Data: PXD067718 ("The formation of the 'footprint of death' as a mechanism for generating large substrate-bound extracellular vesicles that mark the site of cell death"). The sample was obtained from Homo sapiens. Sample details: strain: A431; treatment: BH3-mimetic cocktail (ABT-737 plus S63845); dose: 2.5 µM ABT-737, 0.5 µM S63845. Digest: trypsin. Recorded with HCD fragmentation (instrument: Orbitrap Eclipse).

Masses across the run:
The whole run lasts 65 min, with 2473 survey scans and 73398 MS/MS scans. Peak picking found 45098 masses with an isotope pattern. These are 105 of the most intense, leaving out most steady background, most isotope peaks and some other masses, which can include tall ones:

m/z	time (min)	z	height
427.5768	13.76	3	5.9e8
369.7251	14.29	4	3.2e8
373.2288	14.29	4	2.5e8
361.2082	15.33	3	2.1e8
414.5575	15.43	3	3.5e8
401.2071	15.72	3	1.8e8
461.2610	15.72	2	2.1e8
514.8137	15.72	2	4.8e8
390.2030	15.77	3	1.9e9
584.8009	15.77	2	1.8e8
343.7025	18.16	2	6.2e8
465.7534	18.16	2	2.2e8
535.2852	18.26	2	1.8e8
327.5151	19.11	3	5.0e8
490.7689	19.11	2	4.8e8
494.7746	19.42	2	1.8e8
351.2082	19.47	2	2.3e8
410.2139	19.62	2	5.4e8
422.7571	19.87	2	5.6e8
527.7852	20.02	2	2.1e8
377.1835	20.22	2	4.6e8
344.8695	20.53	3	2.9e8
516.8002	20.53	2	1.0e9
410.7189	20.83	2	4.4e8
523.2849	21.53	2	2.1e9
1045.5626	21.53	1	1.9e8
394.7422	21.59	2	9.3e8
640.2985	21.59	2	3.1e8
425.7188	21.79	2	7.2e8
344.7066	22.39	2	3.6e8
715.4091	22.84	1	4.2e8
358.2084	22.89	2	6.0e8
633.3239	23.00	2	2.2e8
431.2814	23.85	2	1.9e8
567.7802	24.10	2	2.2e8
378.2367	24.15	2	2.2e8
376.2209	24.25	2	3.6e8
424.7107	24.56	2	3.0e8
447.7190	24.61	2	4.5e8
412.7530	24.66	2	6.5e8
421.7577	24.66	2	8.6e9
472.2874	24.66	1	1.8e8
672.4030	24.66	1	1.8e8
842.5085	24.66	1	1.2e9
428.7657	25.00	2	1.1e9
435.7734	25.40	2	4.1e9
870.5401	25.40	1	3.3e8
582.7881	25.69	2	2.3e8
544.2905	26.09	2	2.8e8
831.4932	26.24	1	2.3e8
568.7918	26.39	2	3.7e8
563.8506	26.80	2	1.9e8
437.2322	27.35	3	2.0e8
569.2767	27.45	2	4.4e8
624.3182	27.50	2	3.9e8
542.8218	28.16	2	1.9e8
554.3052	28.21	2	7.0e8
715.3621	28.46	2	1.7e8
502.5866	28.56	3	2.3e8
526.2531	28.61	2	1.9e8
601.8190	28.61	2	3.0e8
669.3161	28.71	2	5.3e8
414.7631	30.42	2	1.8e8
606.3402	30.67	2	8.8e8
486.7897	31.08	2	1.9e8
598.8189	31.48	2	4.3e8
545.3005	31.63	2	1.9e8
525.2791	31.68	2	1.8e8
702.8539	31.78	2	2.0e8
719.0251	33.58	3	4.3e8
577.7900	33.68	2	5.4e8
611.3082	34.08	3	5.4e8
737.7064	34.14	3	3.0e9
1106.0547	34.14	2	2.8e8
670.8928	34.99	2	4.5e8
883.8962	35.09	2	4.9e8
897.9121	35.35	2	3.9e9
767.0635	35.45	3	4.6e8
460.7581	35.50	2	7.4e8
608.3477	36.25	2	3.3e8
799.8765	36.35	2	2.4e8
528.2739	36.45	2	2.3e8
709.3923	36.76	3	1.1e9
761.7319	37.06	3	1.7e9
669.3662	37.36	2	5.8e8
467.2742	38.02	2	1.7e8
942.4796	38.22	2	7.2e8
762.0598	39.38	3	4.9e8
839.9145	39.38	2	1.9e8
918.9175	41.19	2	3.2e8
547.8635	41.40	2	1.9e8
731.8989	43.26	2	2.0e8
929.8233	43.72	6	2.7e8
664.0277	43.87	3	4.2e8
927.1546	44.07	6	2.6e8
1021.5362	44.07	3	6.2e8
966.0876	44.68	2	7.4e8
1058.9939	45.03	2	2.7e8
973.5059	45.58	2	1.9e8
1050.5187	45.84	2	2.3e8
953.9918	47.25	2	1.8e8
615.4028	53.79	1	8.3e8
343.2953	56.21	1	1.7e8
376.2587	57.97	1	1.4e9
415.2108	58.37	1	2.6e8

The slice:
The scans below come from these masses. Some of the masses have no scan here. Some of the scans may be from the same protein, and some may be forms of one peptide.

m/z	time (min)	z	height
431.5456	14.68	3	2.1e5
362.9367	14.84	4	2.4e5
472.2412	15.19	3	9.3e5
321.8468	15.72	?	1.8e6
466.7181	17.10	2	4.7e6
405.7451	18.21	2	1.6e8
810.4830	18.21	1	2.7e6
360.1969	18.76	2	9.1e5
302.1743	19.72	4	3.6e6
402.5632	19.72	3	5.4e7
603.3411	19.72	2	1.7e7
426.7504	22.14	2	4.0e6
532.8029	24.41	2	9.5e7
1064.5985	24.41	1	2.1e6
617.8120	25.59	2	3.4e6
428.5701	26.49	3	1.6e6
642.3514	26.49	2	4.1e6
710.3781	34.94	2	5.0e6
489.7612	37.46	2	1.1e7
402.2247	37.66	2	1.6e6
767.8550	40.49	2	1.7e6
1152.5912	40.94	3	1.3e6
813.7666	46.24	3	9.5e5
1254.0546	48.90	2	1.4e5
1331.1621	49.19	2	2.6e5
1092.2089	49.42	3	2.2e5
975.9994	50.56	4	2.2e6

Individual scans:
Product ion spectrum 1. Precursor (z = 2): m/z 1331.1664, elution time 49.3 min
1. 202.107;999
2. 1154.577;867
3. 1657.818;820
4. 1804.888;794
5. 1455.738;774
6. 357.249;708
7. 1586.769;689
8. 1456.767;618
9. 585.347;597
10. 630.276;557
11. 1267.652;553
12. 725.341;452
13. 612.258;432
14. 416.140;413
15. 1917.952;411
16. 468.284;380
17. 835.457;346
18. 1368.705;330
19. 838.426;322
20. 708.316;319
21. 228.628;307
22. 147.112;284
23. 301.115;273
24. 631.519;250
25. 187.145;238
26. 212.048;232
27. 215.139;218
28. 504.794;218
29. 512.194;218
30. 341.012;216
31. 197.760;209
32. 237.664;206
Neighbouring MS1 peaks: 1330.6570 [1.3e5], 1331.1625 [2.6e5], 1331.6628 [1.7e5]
Top candidate: TINGEDILFAMSTLGFDSYVEPLK picked at isotope +1 (0.99)
Annotation: 147.112 -> y1, 187.145 -> a2, 215.139 -> b2, 301.115 -> int NGE, 357.249 -> y3, 416.140 -> int NGED, 468.284 -> y4-H2O, 612.258 -> b6-H2O, 630.276 -> b6, 725.341 -> b7-H2O, 835.457 -> y7, 838.426 -> b8-H2O, 1154.577 -> y10, 1267.652 -> y11, 1368.705 -> y12, 1455.738 -> y13, 1586.769 -> y14, 1657.818 -> y15, 1804.888 -> y16, 1917.952 -> y17

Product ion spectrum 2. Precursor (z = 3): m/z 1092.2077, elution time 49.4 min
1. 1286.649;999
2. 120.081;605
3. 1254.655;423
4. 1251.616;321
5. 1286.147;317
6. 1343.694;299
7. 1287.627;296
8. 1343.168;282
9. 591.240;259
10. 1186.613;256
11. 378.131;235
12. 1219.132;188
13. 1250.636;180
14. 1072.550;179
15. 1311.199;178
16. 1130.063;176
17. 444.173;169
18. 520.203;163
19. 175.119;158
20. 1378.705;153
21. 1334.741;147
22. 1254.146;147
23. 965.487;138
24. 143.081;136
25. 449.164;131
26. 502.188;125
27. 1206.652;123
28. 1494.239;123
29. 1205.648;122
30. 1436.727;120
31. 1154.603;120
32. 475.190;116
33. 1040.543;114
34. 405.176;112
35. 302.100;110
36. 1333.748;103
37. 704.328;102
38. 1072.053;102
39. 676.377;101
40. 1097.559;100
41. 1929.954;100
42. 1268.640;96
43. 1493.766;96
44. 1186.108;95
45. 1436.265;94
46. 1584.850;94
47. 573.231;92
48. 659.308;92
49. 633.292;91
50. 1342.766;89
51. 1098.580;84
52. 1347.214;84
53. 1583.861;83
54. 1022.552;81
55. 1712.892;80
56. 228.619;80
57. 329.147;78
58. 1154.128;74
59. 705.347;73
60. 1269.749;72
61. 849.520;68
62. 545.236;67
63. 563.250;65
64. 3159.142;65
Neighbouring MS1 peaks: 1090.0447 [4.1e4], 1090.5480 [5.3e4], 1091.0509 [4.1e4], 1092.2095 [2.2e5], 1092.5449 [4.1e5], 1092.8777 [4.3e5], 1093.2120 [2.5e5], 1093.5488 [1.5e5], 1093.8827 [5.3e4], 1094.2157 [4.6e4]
Top candidate: AAFDDAIAELDTLSEESYKDSTLIM(ox)QLLR (0.99)
Annotation: 120.081 -> immonium F, 143.081 -> b2, 175.119 -> y1, 302.100 -> int DDA, 378.131 -> int FDD, 405.176 -> b4, 449.164 -> int AFDD, 502.188 -> b5-H2O, 520.203 -> b5, 563.250 -> a6, 573.231 -> b6-H2O, 591.240 -> b6, 676.377 -> y5, 704.328 -> b7, 1072.053 -> y18++, 1072.550 -> y18++ 13C, 1186.108 -> y20++, 1186.613 -> y20++ 13C, 1205.648 -> y10, 1206.652 -> y10 13C, 1250.636 -> y21++, 1254.146 -> y22-CH4SO++, 1254.655 -> y22-CH4SO++ 13C, 1269.749 -> y11-CH4SO, 1286.147 -> y22++, 1333.748 -> y11, 1334.741 -> y11 13C, 1583.861 -> y13, 1712.892 -> y14

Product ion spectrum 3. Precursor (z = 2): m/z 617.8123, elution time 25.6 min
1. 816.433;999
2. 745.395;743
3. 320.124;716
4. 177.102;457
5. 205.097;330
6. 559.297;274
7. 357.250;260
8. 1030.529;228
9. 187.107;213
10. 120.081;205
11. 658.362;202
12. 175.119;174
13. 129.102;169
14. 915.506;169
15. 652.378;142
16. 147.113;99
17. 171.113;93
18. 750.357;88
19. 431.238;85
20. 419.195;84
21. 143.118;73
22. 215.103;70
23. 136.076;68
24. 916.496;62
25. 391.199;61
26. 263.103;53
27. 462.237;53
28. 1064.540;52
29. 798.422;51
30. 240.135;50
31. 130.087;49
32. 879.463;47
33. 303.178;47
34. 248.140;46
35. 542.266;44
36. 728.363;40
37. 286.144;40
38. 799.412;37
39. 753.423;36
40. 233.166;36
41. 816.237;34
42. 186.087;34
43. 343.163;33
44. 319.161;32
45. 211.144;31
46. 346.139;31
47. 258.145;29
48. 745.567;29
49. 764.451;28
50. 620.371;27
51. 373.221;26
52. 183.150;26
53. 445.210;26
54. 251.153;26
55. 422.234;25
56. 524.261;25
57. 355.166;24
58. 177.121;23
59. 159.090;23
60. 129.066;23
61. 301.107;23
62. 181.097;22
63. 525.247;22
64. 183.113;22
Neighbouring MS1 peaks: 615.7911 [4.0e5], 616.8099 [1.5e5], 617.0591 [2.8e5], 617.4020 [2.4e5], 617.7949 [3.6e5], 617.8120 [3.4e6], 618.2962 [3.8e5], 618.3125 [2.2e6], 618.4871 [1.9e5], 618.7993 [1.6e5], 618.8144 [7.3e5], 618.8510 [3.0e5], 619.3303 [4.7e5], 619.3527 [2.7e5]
Top candidate: GFDVASVQQQR (0.99)
Annotation: 120.081 -> immonium F, 143.118 -> int VA-CO, 171.113 -> int VA, 175.119 -> y1, 177.102 -> a2, 187.107 -> int SV, 205.097 -> b2, 215.103 -> int DV, 240.135 -> int VAS-H2O, 258.145 -> int VAS, 263.103 -> int FD, 303.178 -> y2, 320.124 -> b3, 391.199 -> a4, 419.195 -> b4, 431.238 -> y3, 542.266 -> y4-NH3, 559.297 -> y4, 658.362 -> y5, 728.363 -> y6-NH3, 745.395 -> y6, 798.422 -> y7-H2O, 799.412 -> y7-NH3, 816.433 -> y7, 915.506 -> y8, 1030.529 -> y9

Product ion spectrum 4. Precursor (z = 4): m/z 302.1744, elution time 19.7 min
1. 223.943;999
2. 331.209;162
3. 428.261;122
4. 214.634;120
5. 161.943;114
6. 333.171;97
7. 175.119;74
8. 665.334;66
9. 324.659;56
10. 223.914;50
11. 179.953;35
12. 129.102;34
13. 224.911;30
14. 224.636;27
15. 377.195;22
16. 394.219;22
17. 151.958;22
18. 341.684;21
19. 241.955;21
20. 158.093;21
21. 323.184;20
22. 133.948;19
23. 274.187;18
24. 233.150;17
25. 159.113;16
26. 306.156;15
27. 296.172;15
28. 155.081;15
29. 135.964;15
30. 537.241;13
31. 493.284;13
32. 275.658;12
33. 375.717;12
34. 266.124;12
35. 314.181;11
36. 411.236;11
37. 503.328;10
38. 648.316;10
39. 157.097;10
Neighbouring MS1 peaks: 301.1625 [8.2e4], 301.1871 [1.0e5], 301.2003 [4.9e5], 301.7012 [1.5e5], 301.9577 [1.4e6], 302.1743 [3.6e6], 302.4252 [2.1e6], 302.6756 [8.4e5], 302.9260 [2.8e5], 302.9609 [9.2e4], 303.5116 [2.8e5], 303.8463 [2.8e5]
Top candidate: KGHAVGDIPGVR (0.99)
Annotation: 158.093 -> y1-NH3, 175.119 -> y1, 214.634 -> y4++, 266.124 -> int GHA, 274.187 -> y2, 275.658 -> b6++, 306.156 -> b3-NH3, 314.181 -> y3-NH3, 323.184 -> b3, 324.659 -> b7-NH3++, 331.209 -> y3, 333.171 -> b7++, 377.195 -> b4-NH3, 394.219 -> b4, 411.236 -> y4-NH3, 428.261 -> y4, 493.284 -> b5, 648.316 -> b7-NH3, 665.334 -> b7

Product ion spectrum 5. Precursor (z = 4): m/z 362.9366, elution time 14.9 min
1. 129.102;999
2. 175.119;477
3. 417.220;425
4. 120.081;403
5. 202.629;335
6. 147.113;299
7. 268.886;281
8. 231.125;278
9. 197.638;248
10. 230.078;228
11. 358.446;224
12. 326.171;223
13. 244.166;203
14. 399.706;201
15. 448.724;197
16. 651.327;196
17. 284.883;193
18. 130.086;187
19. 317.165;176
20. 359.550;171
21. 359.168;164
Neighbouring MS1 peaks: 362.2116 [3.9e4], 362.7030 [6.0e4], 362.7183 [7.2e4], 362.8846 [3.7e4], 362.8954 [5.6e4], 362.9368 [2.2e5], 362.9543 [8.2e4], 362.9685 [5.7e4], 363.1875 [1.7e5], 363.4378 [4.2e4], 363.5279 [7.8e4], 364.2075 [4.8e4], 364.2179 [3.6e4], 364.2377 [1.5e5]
Top candidate: RKHDNFPHNQR (0.90)
Annotation: 120.081 -> immonium F, 175.119 -> y1, 202.629 -> b3-H2O++, 317.165 -> b5-H2O++, 326.171 -> b5++, 399.706 -> b6++, 417.220 -> y3, 651.327 -> b5

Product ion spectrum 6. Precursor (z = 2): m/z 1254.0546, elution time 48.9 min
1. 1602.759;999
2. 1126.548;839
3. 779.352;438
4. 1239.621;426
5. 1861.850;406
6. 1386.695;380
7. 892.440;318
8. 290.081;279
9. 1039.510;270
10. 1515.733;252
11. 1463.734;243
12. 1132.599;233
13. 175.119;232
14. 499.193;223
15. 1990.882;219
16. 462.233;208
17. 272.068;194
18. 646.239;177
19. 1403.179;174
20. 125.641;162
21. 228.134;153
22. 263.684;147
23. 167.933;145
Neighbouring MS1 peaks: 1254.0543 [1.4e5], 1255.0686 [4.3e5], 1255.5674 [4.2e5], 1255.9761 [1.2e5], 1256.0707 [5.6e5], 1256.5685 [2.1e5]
Top candidate: EC(cam)VQEC(cam)VSEFISFITSEASER (0.99)
Annotation: 175.119 -> y1, 228.134 -> int VQ, 272.068 -> b2-H2O, 290.081 -> b2, 462.233 -> y4, 499.193 -> b4-H2O, 646.239 -> b5, 779.352 -> y7, 892.440 -> y8, 1039.510 -> y9, 1126.548 -> y10, 1239.621 -> y11, 1386.695 -> y12, 1515.733 -> y13, 1602.759 -> y14, 1861.850 -> y16, 1990.882 -> y17

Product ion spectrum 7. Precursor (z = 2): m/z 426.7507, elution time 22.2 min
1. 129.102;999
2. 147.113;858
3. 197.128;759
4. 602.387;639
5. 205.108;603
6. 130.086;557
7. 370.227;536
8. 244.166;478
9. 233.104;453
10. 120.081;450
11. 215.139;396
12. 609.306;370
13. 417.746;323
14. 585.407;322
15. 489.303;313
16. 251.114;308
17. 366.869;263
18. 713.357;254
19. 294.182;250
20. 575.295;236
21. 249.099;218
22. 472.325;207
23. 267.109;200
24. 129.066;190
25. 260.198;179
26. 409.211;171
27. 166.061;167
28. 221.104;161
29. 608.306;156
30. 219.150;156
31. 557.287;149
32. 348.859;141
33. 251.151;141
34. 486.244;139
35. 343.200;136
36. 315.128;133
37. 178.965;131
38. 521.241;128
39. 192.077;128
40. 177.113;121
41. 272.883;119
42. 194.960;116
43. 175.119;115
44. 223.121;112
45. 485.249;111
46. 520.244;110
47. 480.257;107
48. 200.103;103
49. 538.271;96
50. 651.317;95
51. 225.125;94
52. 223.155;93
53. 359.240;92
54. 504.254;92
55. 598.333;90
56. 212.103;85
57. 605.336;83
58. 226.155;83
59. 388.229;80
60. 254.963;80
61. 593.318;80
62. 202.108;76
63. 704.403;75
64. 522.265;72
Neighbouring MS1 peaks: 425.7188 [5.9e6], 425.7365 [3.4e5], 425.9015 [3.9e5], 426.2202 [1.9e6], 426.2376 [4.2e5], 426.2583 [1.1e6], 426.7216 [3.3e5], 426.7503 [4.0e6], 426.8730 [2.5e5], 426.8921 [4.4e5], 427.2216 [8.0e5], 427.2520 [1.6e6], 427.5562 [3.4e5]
Top candidate: (ac)-AHLGTALK (0.85)
Annotation: 129.102 -> y1-H2O, 130.086 -> y1-NH3, 147.113 -> y1, 202.108 -> b4-H2O++, 223.121 -> a2, 233.104 -> b2-H2O, 251.114 -> b2, 260.198 -> y2, 343.200 -> int LGTA, 370.227 -> y7++, 417.746 -> parent-H2O++, 489.303 -> y5, 504.254 -> b5-H2O, 522.265 -> b5, 575.295 -> b6-H2O, 602.387 -> y6

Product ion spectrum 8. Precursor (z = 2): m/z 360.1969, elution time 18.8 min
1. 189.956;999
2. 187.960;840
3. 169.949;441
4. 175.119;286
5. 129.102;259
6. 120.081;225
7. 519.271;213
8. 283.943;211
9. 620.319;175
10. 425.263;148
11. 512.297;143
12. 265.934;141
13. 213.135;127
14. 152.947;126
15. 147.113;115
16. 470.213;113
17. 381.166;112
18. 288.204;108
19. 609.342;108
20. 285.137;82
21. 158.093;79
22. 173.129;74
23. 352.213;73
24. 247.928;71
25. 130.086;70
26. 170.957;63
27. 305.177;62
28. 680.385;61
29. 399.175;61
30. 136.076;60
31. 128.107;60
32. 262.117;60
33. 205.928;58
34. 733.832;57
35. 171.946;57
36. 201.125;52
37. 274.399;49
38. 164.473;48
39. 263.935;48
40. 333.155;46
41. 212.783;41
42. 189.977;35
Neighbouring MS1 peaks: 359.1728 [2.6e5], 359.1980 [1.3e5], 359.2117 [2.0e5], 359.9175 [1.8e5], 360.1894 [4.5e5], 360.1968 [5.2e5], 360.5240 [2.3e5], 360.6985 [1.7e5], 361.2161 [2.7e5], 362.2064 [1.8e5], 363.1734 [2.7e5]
Top candidate: VTGMGVR (0.90)
Annotation: 158.093 -> y1-NH3, 173.129 -> a2, 175.119 -> y1, 201.125 -> b2, 519.271 -> y5, 620.319 -> y6
Further peaks fit a co-eluting peptide: HFNAPSHIR, 3+, precursor 360.19. Ions: 285.137 -> b2, 288.204 -> y2, 399.175 -> b3, 425.263 -> y3, 470.213 -> b4, 512.297 -> y4, 680.385 -> y6

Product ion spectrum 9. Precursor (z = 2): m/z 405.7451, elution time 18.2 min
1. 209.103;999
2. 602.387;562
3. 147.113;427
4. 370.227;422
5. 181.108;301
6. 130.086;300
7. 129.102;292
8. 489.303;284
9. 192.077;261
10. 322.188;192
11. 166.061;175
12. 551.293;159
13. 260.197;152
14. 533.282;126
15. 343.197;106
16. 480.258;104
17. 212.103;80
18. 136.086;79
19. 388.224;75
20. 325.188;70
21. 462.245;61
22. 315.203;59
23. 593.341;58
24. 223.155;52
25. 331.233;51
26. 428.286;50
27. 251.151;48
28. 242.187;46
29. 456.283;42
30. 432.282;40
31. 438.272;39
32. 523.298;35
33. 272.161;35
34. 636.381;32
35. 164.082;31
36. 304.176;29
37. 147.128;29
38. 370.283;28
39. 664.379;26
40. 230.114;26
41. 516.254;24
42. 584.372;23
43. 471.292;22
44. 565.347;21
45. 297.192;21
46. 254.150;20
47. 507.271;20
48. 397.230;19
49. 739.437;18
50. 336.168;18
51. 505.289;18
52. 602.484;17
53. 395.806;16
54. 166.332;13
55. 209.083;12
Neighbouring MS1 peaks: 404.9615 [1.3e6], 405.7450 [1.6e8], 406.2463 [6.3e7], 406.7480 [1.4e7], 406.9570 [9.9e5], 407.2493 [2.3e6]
Relative to scan 7, this peptide measures about 42.01 Da lighter. Shared peaks include scan 7's y1, y2, y5, y6 and y7++. Moved by the same mass: that scan's b2 to 209.103, b5 to 480.258.
Top candidate: AHLGTALK (0.99)
Annotation: 129.102 -> y1-H2O, 130.086 -> y1-NH3, 147.113 -> y1, 181.108 -> a2, 209.103 -> b2, 212.103 -> int GTA-H2O, 223.155 -> int HL-CO, 230.114 -> int GTA, 242.187 -> y2-H2O, 251.151 -> int HL, 254.150 -> int LGT-H2O, 260.197 -> y2, 272.161 -> int LGT, 304.176 -> b3-H2O, 322.188 -> b3, 331.233 -> y3, 343.197 -> int LGTA, 370.227 -> y7++, 397.230 -> parent-NH3++, 432.282 -> y4, 462.245 -> b5-H2O, 471.292 -> y5-H2O, 480.258 -> b5, 489.303 -> y5, 523.298 -> a6, 533.282 -> b6-H2O, 551.293 -> b6, 584.372 -> y6-H2O, 602.387 -> y6, 636.381 -> a7, 664.379 -> b7

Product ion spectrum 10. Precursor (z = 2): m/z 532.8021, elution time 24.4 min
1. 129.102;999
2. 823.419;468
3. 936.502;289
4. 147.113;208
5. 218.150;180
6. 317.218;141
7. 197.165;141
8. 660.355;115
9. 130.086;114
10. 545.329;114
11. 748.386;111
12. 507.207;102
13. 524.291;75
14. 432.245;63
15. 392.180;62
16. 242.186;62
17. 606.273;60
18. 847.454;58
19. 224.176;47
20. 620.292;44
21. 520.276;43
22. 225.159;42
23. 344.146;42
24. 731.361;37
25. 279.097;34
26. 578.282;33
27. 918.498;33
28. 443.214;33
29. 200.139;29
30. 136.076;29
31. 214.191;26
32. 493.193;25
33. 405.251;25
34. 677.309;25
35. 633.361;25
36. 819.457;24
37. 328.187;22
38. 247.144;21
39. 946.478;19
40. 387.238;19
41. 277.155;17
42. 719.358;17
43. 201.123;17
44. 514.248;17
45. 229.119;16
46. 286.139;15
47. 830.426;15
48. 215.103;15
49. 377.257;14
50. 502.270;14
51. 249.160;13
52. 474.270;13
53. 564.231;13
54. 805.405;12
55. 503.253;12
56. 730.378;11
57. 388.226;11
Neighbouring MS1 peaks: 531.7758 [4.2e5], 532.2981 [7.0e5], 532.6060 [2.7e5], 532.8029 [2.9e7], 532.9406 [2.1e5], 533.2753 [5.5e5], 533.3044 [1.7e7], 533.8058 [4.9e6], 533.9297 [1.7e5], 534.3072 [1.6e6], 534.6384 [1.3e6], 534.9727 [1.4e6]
Top candidate: KLYDIDVAK (0.99)
Annotation: 129.102 -> y1-H2O, 130.086 -> y1-NH3, 136.076 -> immonium Y, 147.113 -> y1, 200.139 -> y2-H2O, 201.123 -> y2-NH3, 214.191 -> a2, 215.103 -> int DV, 218.150 -> y2, 224.176 -> b2-H2O, 225.159 -> b2-NH3, 229.119 -> int DI, 242.186 -> b2, 249.160 -> int LY-CO, 277.155 -> int LY, 279.097 -> int YD, 286.139 -> int DVA, 317.218 -> y3, 328.187 -> int IDV, 344.146 -> int DID, 377.257 -> a3, 387.238 -> b3-H2O, 388.226 -> b3-NH3, 392.180 -> int LYD, 405.251 -> b3, 432.245 -> y4, 443.214 -> int DIDV, 502.270 -> b4-H2O, 503.253 -> b4-NH3, 507.207 -> int YDID, 520.276 -> b4, 524.291 -> parent-NH3++, 545.329 -> y5, 633.361 -> b5, 660.355 -> y6, 730.378 -> b6-H2O, 731.361 -> b6-NH3, 748.386 -> b6, 805.405 -> y7-H2O, 819.457 -> a7, 823.419 -> y7, 830.426 -> b7-NH3, 847.454 -> b7, 918.498 -> b8, 936.502 -> y8

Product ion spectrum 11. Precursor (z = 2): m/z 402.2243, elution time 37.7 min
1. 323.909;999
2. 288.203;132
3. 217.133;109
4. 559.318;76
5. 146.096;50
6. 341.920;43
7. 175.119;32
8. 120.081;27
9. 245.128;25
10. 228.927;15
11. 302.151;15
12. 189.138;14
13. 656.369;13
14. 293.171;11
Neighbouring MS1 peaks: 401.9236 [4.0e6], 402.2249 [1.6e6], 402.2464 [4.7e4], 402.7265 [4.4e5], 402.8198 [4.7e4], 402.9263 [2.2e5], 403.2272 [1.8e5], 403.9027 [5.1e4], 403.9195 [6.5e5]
Top candidate: FPSSPLR (0.95)
Annotation: 120.081 -> immonium F, 175.119 -> y1, 217.133 -> a2, 245.128 -> b2, 288.203 -> y2, 559.318 -> y5, 656.369 -> y6

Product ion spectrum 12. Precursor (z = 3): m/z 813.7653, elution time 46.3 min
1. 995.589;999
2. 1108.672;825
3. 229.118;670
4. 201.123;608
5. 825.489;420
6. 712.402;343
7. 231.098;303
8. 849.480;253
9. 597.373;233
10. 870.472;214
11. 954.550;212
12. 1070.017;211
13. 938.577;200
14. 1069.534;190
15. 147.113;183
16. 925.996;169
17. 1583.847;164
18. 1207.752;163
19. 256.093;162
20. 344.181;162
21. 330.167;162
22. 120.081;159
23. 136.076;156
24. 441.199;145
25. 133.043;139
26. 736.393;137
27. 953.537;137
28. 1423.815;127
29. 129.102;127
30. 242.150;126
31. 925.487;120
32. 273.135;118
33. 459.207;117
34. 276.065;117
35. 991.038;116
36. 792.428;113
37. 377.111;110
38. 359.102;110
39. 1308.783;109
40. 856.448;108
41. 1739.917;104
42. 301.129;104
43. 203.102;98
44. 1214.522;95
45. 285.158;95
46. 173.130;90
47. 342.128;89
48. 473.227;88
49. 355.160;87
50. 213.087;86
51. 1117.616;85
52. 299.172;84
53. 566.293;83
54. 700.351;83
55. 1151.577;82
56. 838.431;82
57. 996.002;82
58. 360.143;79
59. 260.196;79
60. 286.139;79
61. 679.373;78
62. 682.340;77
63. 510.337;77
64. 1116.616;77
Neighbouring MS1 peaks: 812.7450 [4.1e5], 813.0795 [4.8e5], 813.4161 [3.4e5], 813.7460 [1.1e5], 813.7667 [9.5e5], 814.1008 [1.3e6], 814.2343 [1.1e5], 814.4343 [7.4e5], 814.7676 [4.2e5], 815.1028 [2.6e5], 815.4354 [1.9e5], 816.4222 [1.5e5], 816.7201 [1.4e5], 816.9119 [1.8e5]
Top candidate: VETELQGVC(cam)DTVLGLLDSHLIK (0.99)
Annotation: 129.102 -> y1-H2O, 133.043 -> immonium C(cam), 147.113 -> y1, 201.123 -> a2, 203.102 -> int ET-CO, 213.087 -> int ET-H2O, 229.118 -> b2, 231.098 -> int ET, 242.150 -> int LQ, 260.196 -> y2, 276.065 -> int C(cam)D, 285.158 -> int QGV, 299.172 -> int LQG, 330.167 -> b3, 342.128 -> int ETE-H2O, 344.181 -> int TEL, 359.102 -> int C(cam)DT-H2O, 360.143 -> int ETE, 377.111 -> int C(cam)DT, 441.199 -> b4-H2O, 459.207 -> b4, 473.227 -> int ETEL, 510.337 -> y4, 597.373 -> y5, 682.340 -> b6-H2O, 700.351 -> b6, 712.402 -> y6, 792.428 -> y14++, 825.489 -> y7, 838.431 -> b8-H2O, 856.448 -> b8, 870.472 -> y16++, 925.487 -> y17-H2O++, 925.996 -> y17-NH3++, 938.577 -> y8, 991.038 -> y18++, 995.589 -> y9, 1108.672 -> y10, 1207.752 -> y11, 1214.522 -> b11-H2O, 1308.783 -> y12, 1423.815 -> y13, 1583.847 -> y14, 1739.917 -> y16

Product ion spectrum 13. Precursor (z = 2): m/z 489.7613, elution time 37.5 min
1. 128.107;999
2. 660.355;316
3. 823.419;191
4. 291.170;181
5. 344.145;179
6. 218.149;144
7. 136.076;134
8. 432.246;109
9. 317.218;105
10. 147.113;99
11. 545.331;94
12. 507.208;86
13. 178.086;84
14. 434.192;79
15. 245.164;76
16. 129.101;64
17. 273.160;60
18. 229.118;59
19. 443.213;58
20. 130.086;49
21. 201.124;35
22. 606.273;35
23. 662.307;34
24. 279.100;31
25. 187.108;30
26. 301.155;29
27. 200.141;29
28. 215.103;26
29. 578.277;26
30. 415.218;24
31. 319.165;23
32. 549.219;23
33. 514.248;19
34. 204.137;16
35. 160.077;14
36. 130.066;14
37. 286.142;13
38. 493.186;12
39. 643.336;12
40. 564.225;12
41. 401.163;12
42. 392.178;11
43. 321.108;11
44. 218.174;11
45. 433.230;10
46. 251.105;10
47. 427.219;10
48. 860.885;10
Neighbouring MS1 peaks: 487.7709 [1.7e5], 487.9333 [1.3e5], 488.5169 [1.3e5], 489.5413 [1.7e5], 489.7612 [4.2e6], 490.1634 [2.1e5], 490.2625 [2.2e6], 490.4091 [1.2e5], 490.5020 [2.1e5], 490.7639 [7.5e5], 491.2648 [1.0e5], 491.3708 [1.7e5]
Relative to scan 10, the neutral mass is about 86.08 Da lighter. Shared peaks include that scan's y1, y2, y3, y4, y5, y6 and y7. Moved by the same mass: that scan's b3 to 319.165 (b2 here), b4 to 434.192 (b3 here), b6 to 662.307 (b5 here).
Top candidate: (ac)-LYDIDVAK (0.85)
Annotation: 128.107 -> a1, 129.101 -> y1-H2O, 130.086 -> y1-NH3, 136.076 -> immonium Y, 147.113 -> y1, 187.108 -> int DV-CO, 200.141 -> y2-H2O, 201.124 -> y2-NH3, 215.103 -> int DV, 218.149 -> y2, 229.118 -> int DI, 251.105 -> int YD-CO, 279.100 -> int YD, 286.142 -> int DVA, 291.170 -> a2, 301.155 -> b2-H2O, 317.218 -> y3, 319.165 -> b2, 344.145 -> int DID, 415.218 -> y4-NH3, 432.246 -> y4, 434.192 -> b3, 443.213 -> int DIDV, 507.208 -> int YDID, 545.331 -> y5, 660.355 -> y6, 662.307 -> b5, 823.419 -> y7

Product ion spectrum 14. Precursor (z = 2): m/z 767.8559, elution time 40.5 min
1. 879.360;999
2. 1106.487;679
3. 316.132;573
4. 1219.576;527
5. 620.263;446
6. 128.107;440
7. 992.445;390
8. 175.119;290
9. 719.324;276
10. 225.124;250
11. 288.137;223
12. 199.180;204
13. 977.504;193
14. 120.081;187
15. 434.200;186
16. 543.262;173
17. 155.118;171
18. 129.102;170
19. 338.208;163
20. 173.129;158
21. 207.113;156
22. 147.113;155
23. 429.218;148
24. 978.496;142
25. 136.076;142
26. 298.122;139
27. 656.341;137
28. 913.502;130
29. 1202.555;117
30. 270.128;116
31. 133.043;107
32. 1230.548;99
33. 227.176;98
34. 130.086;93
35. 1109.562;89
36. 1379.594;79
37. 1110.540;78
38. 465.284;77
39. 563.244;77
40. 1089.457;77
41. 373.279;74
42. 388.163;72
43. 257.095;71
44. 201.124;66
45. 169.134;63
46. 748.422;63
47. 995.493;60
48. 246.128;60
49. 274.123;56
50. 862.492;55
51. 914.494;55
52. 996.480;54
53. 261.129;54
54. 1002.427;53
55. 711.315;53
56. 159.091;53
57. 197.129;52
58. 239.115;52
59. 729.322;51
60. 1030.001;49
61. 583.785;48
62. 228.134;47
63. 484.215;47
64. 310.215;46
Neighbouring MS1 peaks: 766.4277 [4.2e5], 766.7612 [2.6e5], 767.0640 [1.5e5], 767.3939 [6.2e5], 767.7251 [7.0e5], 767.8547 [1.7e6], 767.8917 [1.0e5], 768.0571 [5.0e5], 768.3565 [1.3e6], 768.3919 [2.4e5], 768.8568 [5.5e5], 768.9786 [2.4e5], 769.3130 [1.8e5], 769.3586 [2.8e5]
Top candidate: (ac)-LC(cam)LNIC(cam)VGESGDR (0.90)
Annotation: 128.107 -> a1, 133.043 -> immonium C(cam), 175.119 -> y1, 228.134 -> int LN, 246.128 -> int C(cam)L-CO, 274.123 -> int C(cam)L, 288.137 -> a2, 298.122 -> b2-H2O, 316.132 -> b2, 388.163 -> int C(cam)LN, 429.218 -> b3, 434.200 -> y4, 543.262 -> b4, 563.244 -> y5, 620.263 -> y6, 656.341 -> b5, 719.324 -> y7, 879.360 -> y8, 992.445 -> y9, 1089.457 -> y10-NH3, 1106.487 -> y10, 1202.555 -> y11-NH3, 1219.576 -> y11, 1379.594 -> y12

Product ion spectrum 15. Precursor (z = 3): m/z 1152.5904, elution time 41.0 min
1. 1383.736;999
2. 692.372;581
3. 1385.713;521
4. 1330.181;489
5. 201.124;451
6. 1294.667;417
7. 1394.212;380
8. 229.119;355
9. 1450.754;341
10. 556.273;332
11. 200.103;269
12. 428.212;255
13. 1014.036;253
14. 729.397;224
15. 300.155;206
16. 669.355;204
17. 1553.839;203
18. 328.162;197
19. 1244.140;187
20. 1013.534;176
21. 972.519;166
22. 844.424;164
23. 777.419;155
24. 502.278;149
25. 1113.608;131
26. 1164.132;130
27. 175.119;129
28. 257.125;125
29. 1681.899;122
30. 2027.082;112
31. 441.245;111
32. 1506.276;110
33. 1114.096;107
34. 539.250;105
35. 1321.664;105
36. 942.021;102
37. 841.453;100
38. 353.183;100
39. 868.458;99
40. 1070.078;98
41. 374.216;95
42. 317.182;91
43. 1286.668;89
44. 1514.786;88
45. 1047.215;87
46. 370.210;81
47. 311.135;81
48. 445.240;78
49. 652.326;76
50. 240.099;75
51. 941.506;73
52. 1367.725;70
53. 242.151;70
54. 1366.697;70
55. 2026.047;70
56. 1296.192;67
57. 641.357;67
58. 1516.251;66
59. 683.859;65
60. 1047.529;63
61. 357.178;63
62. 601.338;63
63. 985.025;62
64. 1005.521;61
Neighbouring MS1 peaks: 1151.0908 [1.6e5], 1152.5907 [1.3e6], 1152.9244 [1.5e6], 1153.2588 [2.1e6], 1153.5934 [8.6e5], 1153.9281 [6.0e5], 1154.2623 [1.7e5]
Top candidate: DIAQQLQATC(cam)TSLGSSIQGLPTNVKDQVQQAR (0.99)
Annotation: 175.119 -> y1, 200.103 -> int AQ, 201.124 -> a2, 229.119 -> b2, 242.151 -> int QL, 257.125 -> int QQ, 300.155 -> b3, 328.162 -> int AQQ, 370.210 -> int QQL, 374.216 -> y3, 428.212 -> b4, 441.245 -> int IAQQ, 502.278 -> y4, 539.250 -> b5-NH3, 556.273 -> b5, 601.338 -> y5, 652.326 -> b6-NH3, 669.355 -> b6, 683.859 -> y12-NH3++, 692.372 -> y12++, 729.397 -> y6, 777.419 -> y14++, 841.453 -> y15++, 844.424 -> y7, 868.458 -> b8, 941.506 -> y17++, 972.519 -> y8, 985.025 -> y18++, 1013.534 -> y19++, 1014.036 -> y19++ 13C, 1070.078 -> y20++, 1113.608 -> y21++, 1164.132 -> y22++, 1244.140 -> y23++, 1286.668 -> y11, 1294.667 -> y24++, 1321.664 -> y25-NH3++, 1330.181 -> y25++, 1366.697 -> y12-NH3, 1383.736 -> y12, 1385.713 -> y26-NH3++, 1394.212 -> y26++, 1450.754 -> y27++, 1506.276 -> y28-NH3++, 1514.786 -> y28++, 1553.839 -> y14, 1681.899 -> y15, 2026.047 -> y19

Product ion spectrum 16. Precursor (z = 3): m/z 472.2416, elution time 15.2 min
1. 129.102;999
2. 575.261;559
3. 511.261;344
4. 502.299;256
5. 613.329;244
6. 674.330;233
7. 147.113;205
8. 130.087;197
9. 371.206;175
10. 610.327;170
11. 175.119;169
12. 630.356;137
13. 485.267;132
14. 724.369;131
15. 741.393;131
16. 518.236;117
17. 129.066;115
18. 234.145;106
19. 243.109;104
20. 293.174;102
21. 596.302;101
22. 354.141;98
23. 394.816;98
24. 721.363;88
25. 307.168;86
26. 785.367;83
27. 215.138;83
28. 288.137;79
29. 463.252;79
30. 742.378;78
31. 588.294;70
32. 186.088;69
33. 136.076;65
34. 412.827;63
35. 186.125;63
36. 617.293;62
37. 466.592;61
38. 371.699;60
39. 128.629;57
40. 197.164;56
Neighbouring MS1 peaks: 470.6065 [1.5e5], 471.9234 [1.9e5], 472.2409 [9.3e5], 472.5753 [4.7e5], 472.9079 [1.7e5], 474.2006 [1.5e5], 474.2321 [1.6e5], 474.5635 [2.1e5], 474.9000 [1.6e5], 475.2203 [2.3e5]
Top candidate: KLEGGQQVGM(ox)HSK (0.99)
Annotation: 129.102 -> y1-H2O, 130.087 -> y1-NH3, 147.113 -> y1, 186.088 -> int GQ, 234.145 -> y2, 243.109 -> int GGQ, 288.137 -> y5++, 307.168 -> b6++, 371.206 -> y3, 485.267 -> b5, 511.261 -> y5-CH4SO, 518.236 -> y4, 575.261 -> y5, 596.302 -> b6-NH3, 610.327 -> y6-CH4SO, 613.329 -> b6, 674.330 -> y6, 724.369 -> b7-NH3, 741.393 -> b7, 785.367 -> y7-NH3

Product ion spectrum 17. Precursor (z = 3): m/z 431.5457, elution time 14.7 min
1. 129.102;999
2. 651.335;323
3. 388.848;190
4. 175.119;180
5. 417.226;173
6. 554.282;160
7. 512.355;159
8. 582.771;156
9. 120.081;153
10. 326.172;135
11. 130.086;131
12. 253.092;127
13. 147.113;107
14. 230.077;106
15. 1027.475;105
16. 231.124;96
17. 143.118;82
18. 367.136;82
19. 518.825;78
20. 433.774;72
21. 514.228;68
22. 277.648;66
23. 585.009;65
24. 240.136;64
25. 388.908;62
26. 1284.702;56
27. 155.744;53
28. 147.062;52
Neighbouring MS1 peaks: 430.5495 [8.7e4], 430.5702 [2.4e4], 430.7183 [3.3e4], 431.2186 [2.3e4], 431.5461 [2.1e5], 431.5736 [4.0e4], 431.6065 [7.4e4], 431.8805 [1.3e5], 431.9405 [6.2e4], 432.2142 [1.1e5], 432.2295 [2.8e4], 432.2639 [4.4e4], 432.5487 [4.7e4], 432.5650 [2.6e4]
Top candidate: KHDNFPHNQR (0.99)
Annotation: 120.081 -> immonium F, 175.119 -> y1, 277.648 -> y4++, 326.172 -> y5++, 367.136 -> int HDN, 388.848 -> y9+++, 417.226 -> y3, 554.282 -> y4, 582.771 -> y9++, 651.335 -> y5, 1027.475 -> y8

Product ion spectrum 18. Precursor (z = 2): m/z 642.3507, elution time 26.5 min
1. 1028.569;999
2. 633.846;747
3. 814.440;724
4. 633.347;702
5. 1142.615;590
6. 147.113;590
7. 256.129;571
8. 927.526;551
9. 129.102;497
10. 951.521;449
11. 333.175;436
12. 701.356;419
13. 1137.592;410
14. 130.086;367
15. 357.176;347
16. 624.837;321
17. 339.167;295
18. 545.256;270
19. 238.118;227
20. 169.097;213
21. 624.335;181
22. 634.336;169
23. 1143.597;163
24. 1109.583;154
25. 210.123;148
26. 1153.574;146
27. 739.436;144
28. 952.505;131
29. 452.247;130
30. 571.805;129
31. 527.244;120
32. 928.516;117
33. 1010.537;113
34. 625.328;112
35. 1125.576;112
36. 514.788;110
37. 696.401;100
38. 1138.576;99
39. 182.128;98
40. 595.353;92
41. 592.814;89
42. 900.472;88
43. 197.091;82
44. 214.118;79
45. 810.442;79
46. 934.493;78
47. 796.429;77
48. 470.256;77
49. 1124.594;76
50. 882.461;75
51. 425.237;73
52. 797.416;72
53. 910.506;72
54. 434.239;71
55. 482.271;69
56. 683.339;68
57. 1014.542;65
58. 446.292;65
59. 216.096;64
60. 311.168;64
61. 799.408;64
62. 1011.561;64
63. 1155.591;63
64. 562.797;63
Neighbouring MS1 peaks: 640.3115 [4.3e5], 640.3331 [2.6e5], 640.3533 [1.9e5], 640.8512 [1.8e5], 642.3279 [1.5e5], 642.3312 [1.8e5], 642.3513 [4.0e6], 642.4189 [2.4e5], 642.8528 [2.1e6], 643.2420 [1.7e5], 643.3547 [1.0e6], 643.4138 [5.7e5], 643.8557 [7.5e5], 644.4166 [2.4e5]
Top candidate: (ac)-VNTLIRPDGEK (0.85)
Annotation: 129.102 -> y1-H2O, 130.086 -> y1-NH3, 147.113 -> y1, 216.096 -> int NT, 238.118 -> b2-H2O, 256.129 -> b2, 333.175 -> y3, 339.167 -> b3-H2O, 357.176 -> b3, 452.247 -> b4-H2O, 470.256 -> b4, 482.271 -> int IRPD, 514.788 -> y9++, 527.244 -> y5-H2O, 545.256 -> y5, 562.797 -> y10-H2O++, 571.805 -> y10++, 633.347 -> parent-H2O++, 633.846 -> parent-H2O++ 13C, 683.339 -> y6-H2O, 701.356 -> y6, 739.436 -> b6, 796.429 -> y7-H2O, 797.416 -> y7-NH3, 814.440 -> y7, 910.506 -> y8-NH3, 927.526 -> y8, 934.493 -> b8-NH3, 951.521 -> b8, 1028.569 -> y9, 1124.594 -> y10-H2O, 1125.576 -> y10-NH3, 1137.592 -> b10, 1142.615 -> y10

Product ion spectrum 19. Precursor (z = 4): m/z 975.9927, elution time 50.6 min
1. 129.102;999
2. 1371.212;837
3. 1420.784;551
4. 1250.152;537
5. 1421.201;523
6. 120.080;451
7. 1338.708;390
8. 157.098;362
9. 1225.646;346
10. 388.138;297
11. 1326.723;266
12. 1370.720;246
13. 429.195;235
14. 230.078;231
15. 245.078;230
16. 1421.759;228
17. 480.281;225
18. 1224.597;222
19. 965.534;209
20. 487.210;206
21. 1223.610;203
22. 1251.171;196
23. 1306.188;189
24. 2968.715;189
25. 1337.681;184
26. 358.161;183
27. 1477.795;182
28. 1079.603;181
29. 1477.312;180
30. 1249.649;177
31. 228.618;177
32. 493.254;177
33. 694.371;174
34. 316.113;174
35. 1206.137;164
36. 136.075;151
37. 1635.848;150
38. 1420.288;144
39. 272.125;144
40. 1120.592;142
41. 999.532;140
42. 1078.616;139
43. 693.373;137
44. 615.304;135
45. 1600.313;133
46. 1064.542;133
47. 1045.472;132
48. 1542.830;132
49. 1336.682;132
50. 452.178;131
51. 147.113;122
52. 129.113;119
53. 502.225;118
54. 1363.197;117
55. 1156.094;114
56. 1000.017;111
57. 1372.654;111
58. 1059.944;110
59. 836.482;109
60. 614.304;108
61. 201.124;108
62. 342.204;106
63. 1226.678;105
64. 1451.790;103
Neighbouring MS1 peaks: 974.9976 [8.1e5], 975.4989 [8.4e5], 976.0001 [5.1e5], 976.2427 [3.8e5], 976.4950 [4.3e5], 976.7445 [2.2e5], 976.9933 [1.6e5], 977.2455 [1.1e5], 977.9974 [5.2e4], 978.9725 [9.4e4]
Top candidate: GVDNTFADELVELSTALEHQEYITFLEDLKSFVK (0.90)
Annotation: 120.080 -> immonium F, 129.102 -> a2, 136.075 -> immonium Y, 147.113 -> y1, 157.098 -> b2, 272.125 -> b3, 316.113 -> int ADE, 342.204 -> int ELV, 358.161 -> int DEL, 429.195 -> int ADEL, 480.281 -> y4, 487.210 -> b5, 836.482 -> y7, 965.534 -> y8, 1078.616 -> y9, 1206.137 -> y20++, 1249.649 -> y21++, 1306.188 -> y22++, 1326.723 -> y11, 1370.720 -> y23++

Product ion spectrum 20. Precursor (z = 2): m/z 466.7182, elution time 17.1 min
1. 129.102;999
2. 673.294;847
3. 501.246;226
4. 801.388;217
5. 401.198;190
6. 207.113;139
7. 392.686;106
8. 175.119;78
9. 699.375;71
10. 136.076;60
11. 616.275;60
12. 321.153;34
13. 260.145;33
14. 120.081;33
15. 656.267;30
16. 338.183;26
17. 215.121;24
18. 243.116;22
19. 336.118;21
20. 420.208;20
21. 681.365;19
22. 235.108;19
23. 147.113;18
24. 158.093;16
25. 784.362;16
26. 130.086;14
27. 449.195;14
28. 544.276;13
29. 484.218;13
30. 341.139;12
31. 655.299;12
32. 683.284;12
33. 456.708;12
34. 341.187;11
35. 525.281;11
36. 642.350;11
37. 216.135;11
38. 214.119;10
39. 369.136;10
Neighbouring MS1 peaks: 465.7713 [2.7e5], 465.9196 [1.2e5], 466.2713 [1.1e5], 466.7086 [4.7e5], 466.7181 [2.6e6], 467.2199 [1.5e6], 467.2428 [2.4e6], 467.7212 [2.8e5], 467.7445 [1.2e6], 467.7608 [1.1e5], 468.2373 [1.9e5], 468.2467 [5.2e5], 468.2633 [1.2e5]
Top candidate: MKGDYYR (0.98)
Annotation: 136.076 -> immonium Y, 158.093 -> y1-NH3, 175.119 -> y1, 243.116 -> b2-NH3, 260.145 -> b2, 321.153 -> y2-NH3, 336.118 -> int GDY, 338.183 -> y2, 392.686 -> y6-NH3++, 401.198 -> y6++, 484.218 -> y3-NH3, 501.246 -> y3, 616.275 -> y4, 656.267 -> y5-NH3, 673.294 -> y5, 784.362 -> y6-NH3, 801.388 -> y6

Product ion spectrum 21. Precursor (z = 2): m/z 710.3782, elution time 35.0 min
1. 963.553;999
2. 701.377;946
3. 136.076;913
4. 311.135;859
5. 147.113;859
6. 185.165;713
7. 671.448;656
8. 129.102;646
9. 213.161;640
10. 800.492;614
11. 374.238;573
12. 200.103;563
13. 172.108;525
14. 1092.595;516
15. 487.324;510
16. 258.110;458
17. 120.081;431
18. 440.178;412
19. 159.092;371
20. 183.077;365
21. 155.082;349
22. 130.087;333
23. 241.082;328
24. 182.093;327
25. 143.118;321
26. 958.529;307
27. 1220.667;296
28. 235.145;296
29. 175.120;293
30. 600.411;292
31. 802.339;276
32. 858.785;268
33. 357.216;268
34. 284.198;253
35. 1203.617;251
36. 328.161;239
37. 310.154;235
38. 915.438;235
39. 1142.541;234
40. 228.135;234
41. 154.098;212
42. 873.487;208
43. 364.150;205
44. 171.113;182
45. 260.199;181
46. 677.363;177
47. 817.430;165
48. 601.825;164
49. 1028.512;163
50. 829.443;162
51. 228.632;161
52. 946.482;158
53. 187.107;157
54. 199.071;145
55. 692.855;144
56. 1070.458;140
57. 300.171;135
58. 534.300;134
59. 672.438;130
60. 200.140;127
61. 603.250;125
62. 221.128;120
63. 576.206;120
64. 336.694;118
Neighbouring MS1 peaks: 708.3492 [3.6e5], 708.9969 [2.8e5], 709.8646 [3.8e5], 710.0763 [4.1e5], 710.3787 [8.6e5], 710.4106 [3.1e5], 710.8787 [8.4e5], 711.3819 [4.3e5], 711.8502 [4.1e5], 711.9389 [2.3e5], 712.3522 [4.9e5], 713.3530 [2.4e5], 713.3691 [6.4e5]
Top candidate: QAQEYEALLNIK (0.99)
Annotation: 129.102 -> y1-H2O, 130.087 -> y1-NH3, 136.076 -> immonium Y, 147.113 -> y1, 172.108 -> a2, 182.093 -> b2-H2O, 183.077 -> b2-NH3, 200.103 -> b2, 200.140 -> int LN-CO, 228.135 -> int LN, 258.110 -> int QE, 260.199 -> y2, 300.171 -> a3, 310.154 -> b3-H2O, 311.135 -> b3-NH3, 328.161 -> b3, 357.216 -> y3-NH3, 364.150 -> int YEA, 374.238 -> y3, 440.178 -> b4-NH3, 487.324 -> y4, 600.411 -> y5, 601.825 -> y10-H2O++, 603.250 -> b5-NH3, 671.448 -> y6, 701.377 -> parent-H2O++, 800.492 -> y7, 802.339 -> b7-H2O, 963.553 -> y8, 1028.512 -> b9-H2O, 1092.595 -> y9, 1142.541 -> b10-H2O, 1203.617 -> y10-NH3, 1220.667 -> y10

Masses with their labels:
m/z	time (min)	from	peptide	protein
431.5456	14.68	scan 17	KHDNFPHNQR	TSNAX
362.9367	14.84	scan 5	RKHDNFPHNQR	TSNAX
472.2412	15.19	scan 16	KLEGGQQVGM(ox)HSK	NEK9
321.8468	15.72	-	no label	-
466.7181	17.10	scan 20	MKGDYYR	SFN (or a close relative)
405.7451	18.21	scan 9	AHLGTALK	RPS23
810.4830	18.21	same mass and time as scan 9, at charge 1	AHLGTALK	RPS23
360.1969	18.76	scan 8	VTGMGVR	CASP7
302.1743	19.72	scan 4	KGHAVGDIPGVR	RPS23
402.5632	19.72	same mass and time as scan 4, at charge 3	KGHAVGDIPGVR	RPS23
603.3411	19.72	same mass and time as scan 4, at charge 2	KGHAVGDIPGVR	RPS23
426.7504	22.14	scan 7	(ac)-AHLGTALK	RPS23
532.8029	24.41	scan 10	KLYDIDVAK	RPL23A
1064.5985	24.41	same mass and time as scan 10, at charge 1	KLYDIDVAK	RPL23A
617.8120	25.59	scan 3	GFDVASVQQQR	PLIN3
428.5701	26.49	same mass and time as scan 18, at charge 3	(ac)-VNTLIRPDGEK	RPL23A
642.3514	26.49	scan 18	(ac)-VNTLIRPDGEK	RPL23A
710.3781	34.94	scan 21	QAQEYEALLNIK	KRT18 (or a close relative)
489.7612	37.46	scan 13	(ac)-LYDIDVAK	RPL23A
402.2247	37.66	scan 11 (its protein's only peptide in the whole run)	FPSSPLR	RB1 (rests on one peptide)
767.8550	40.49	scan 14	(ac)-LC(cam)LNIC(cam)VGESGDR	RPL11
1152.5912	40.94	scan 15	DIAQQLQATC(cam)TSLGSSIQGLPTNVKDQVQQAR	PLIN3
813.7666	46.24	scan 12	VETELQGVC(cam)DTVLGLLDSHLIK	SFN
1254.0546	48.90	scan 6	EC(cam)VQEC(cam)VSEFISFITSEASER	NFYB
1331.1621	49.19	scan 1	TINGEDILFAMSTLGFDSYVEPLK picked at isotope +1	NFYB
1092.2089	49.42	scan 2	AAFDDAIAELDTLSEESYKDSTLIM(ox)QLLR	YWHAE
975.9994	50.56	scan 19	GVDNTFADELVELSTALEHQEYITFLEDLKSFVK	C1QBP

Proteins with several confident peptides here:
- Scans 1 and 6: 2 peptides of Nuclear transcription factor Y subunit beta (NFYB, P25208). These scans cover residues 84-104 and 112-135 of its 207 residues.
- Scans 3 and 15: 2 peptides of Perilipin-3 (PLIN3, O60664). These scans cover residues 220-230 and 332-363 of its 434 residues.
- Scans 4, 7 and 9: 2 peptides of Small ribosomal subunit protein uS12 (RPS23, P62266). These scans cover residues 30-37 and 108-119 of its 143 residues.
- Scans 5 and 17: 2 peptides of Translin-associated protein X (TSNAX, Q99598). These scans cover residues 13-23 of its 290 residues.
- Scans 10, 13 and 18: 3 peptides of Large ribosomal subunit protein uL23 (RPL23A, P62750). These scans cover residues 115-134 of its 156 residues.
- Scans 12 and 20: 2 peptides of 14-3-3 protein sigma (SFN, P31947). These scans cover residues 88-109 and 123-129 of its 248 residues. 1 of the peptides could also come from a close relative.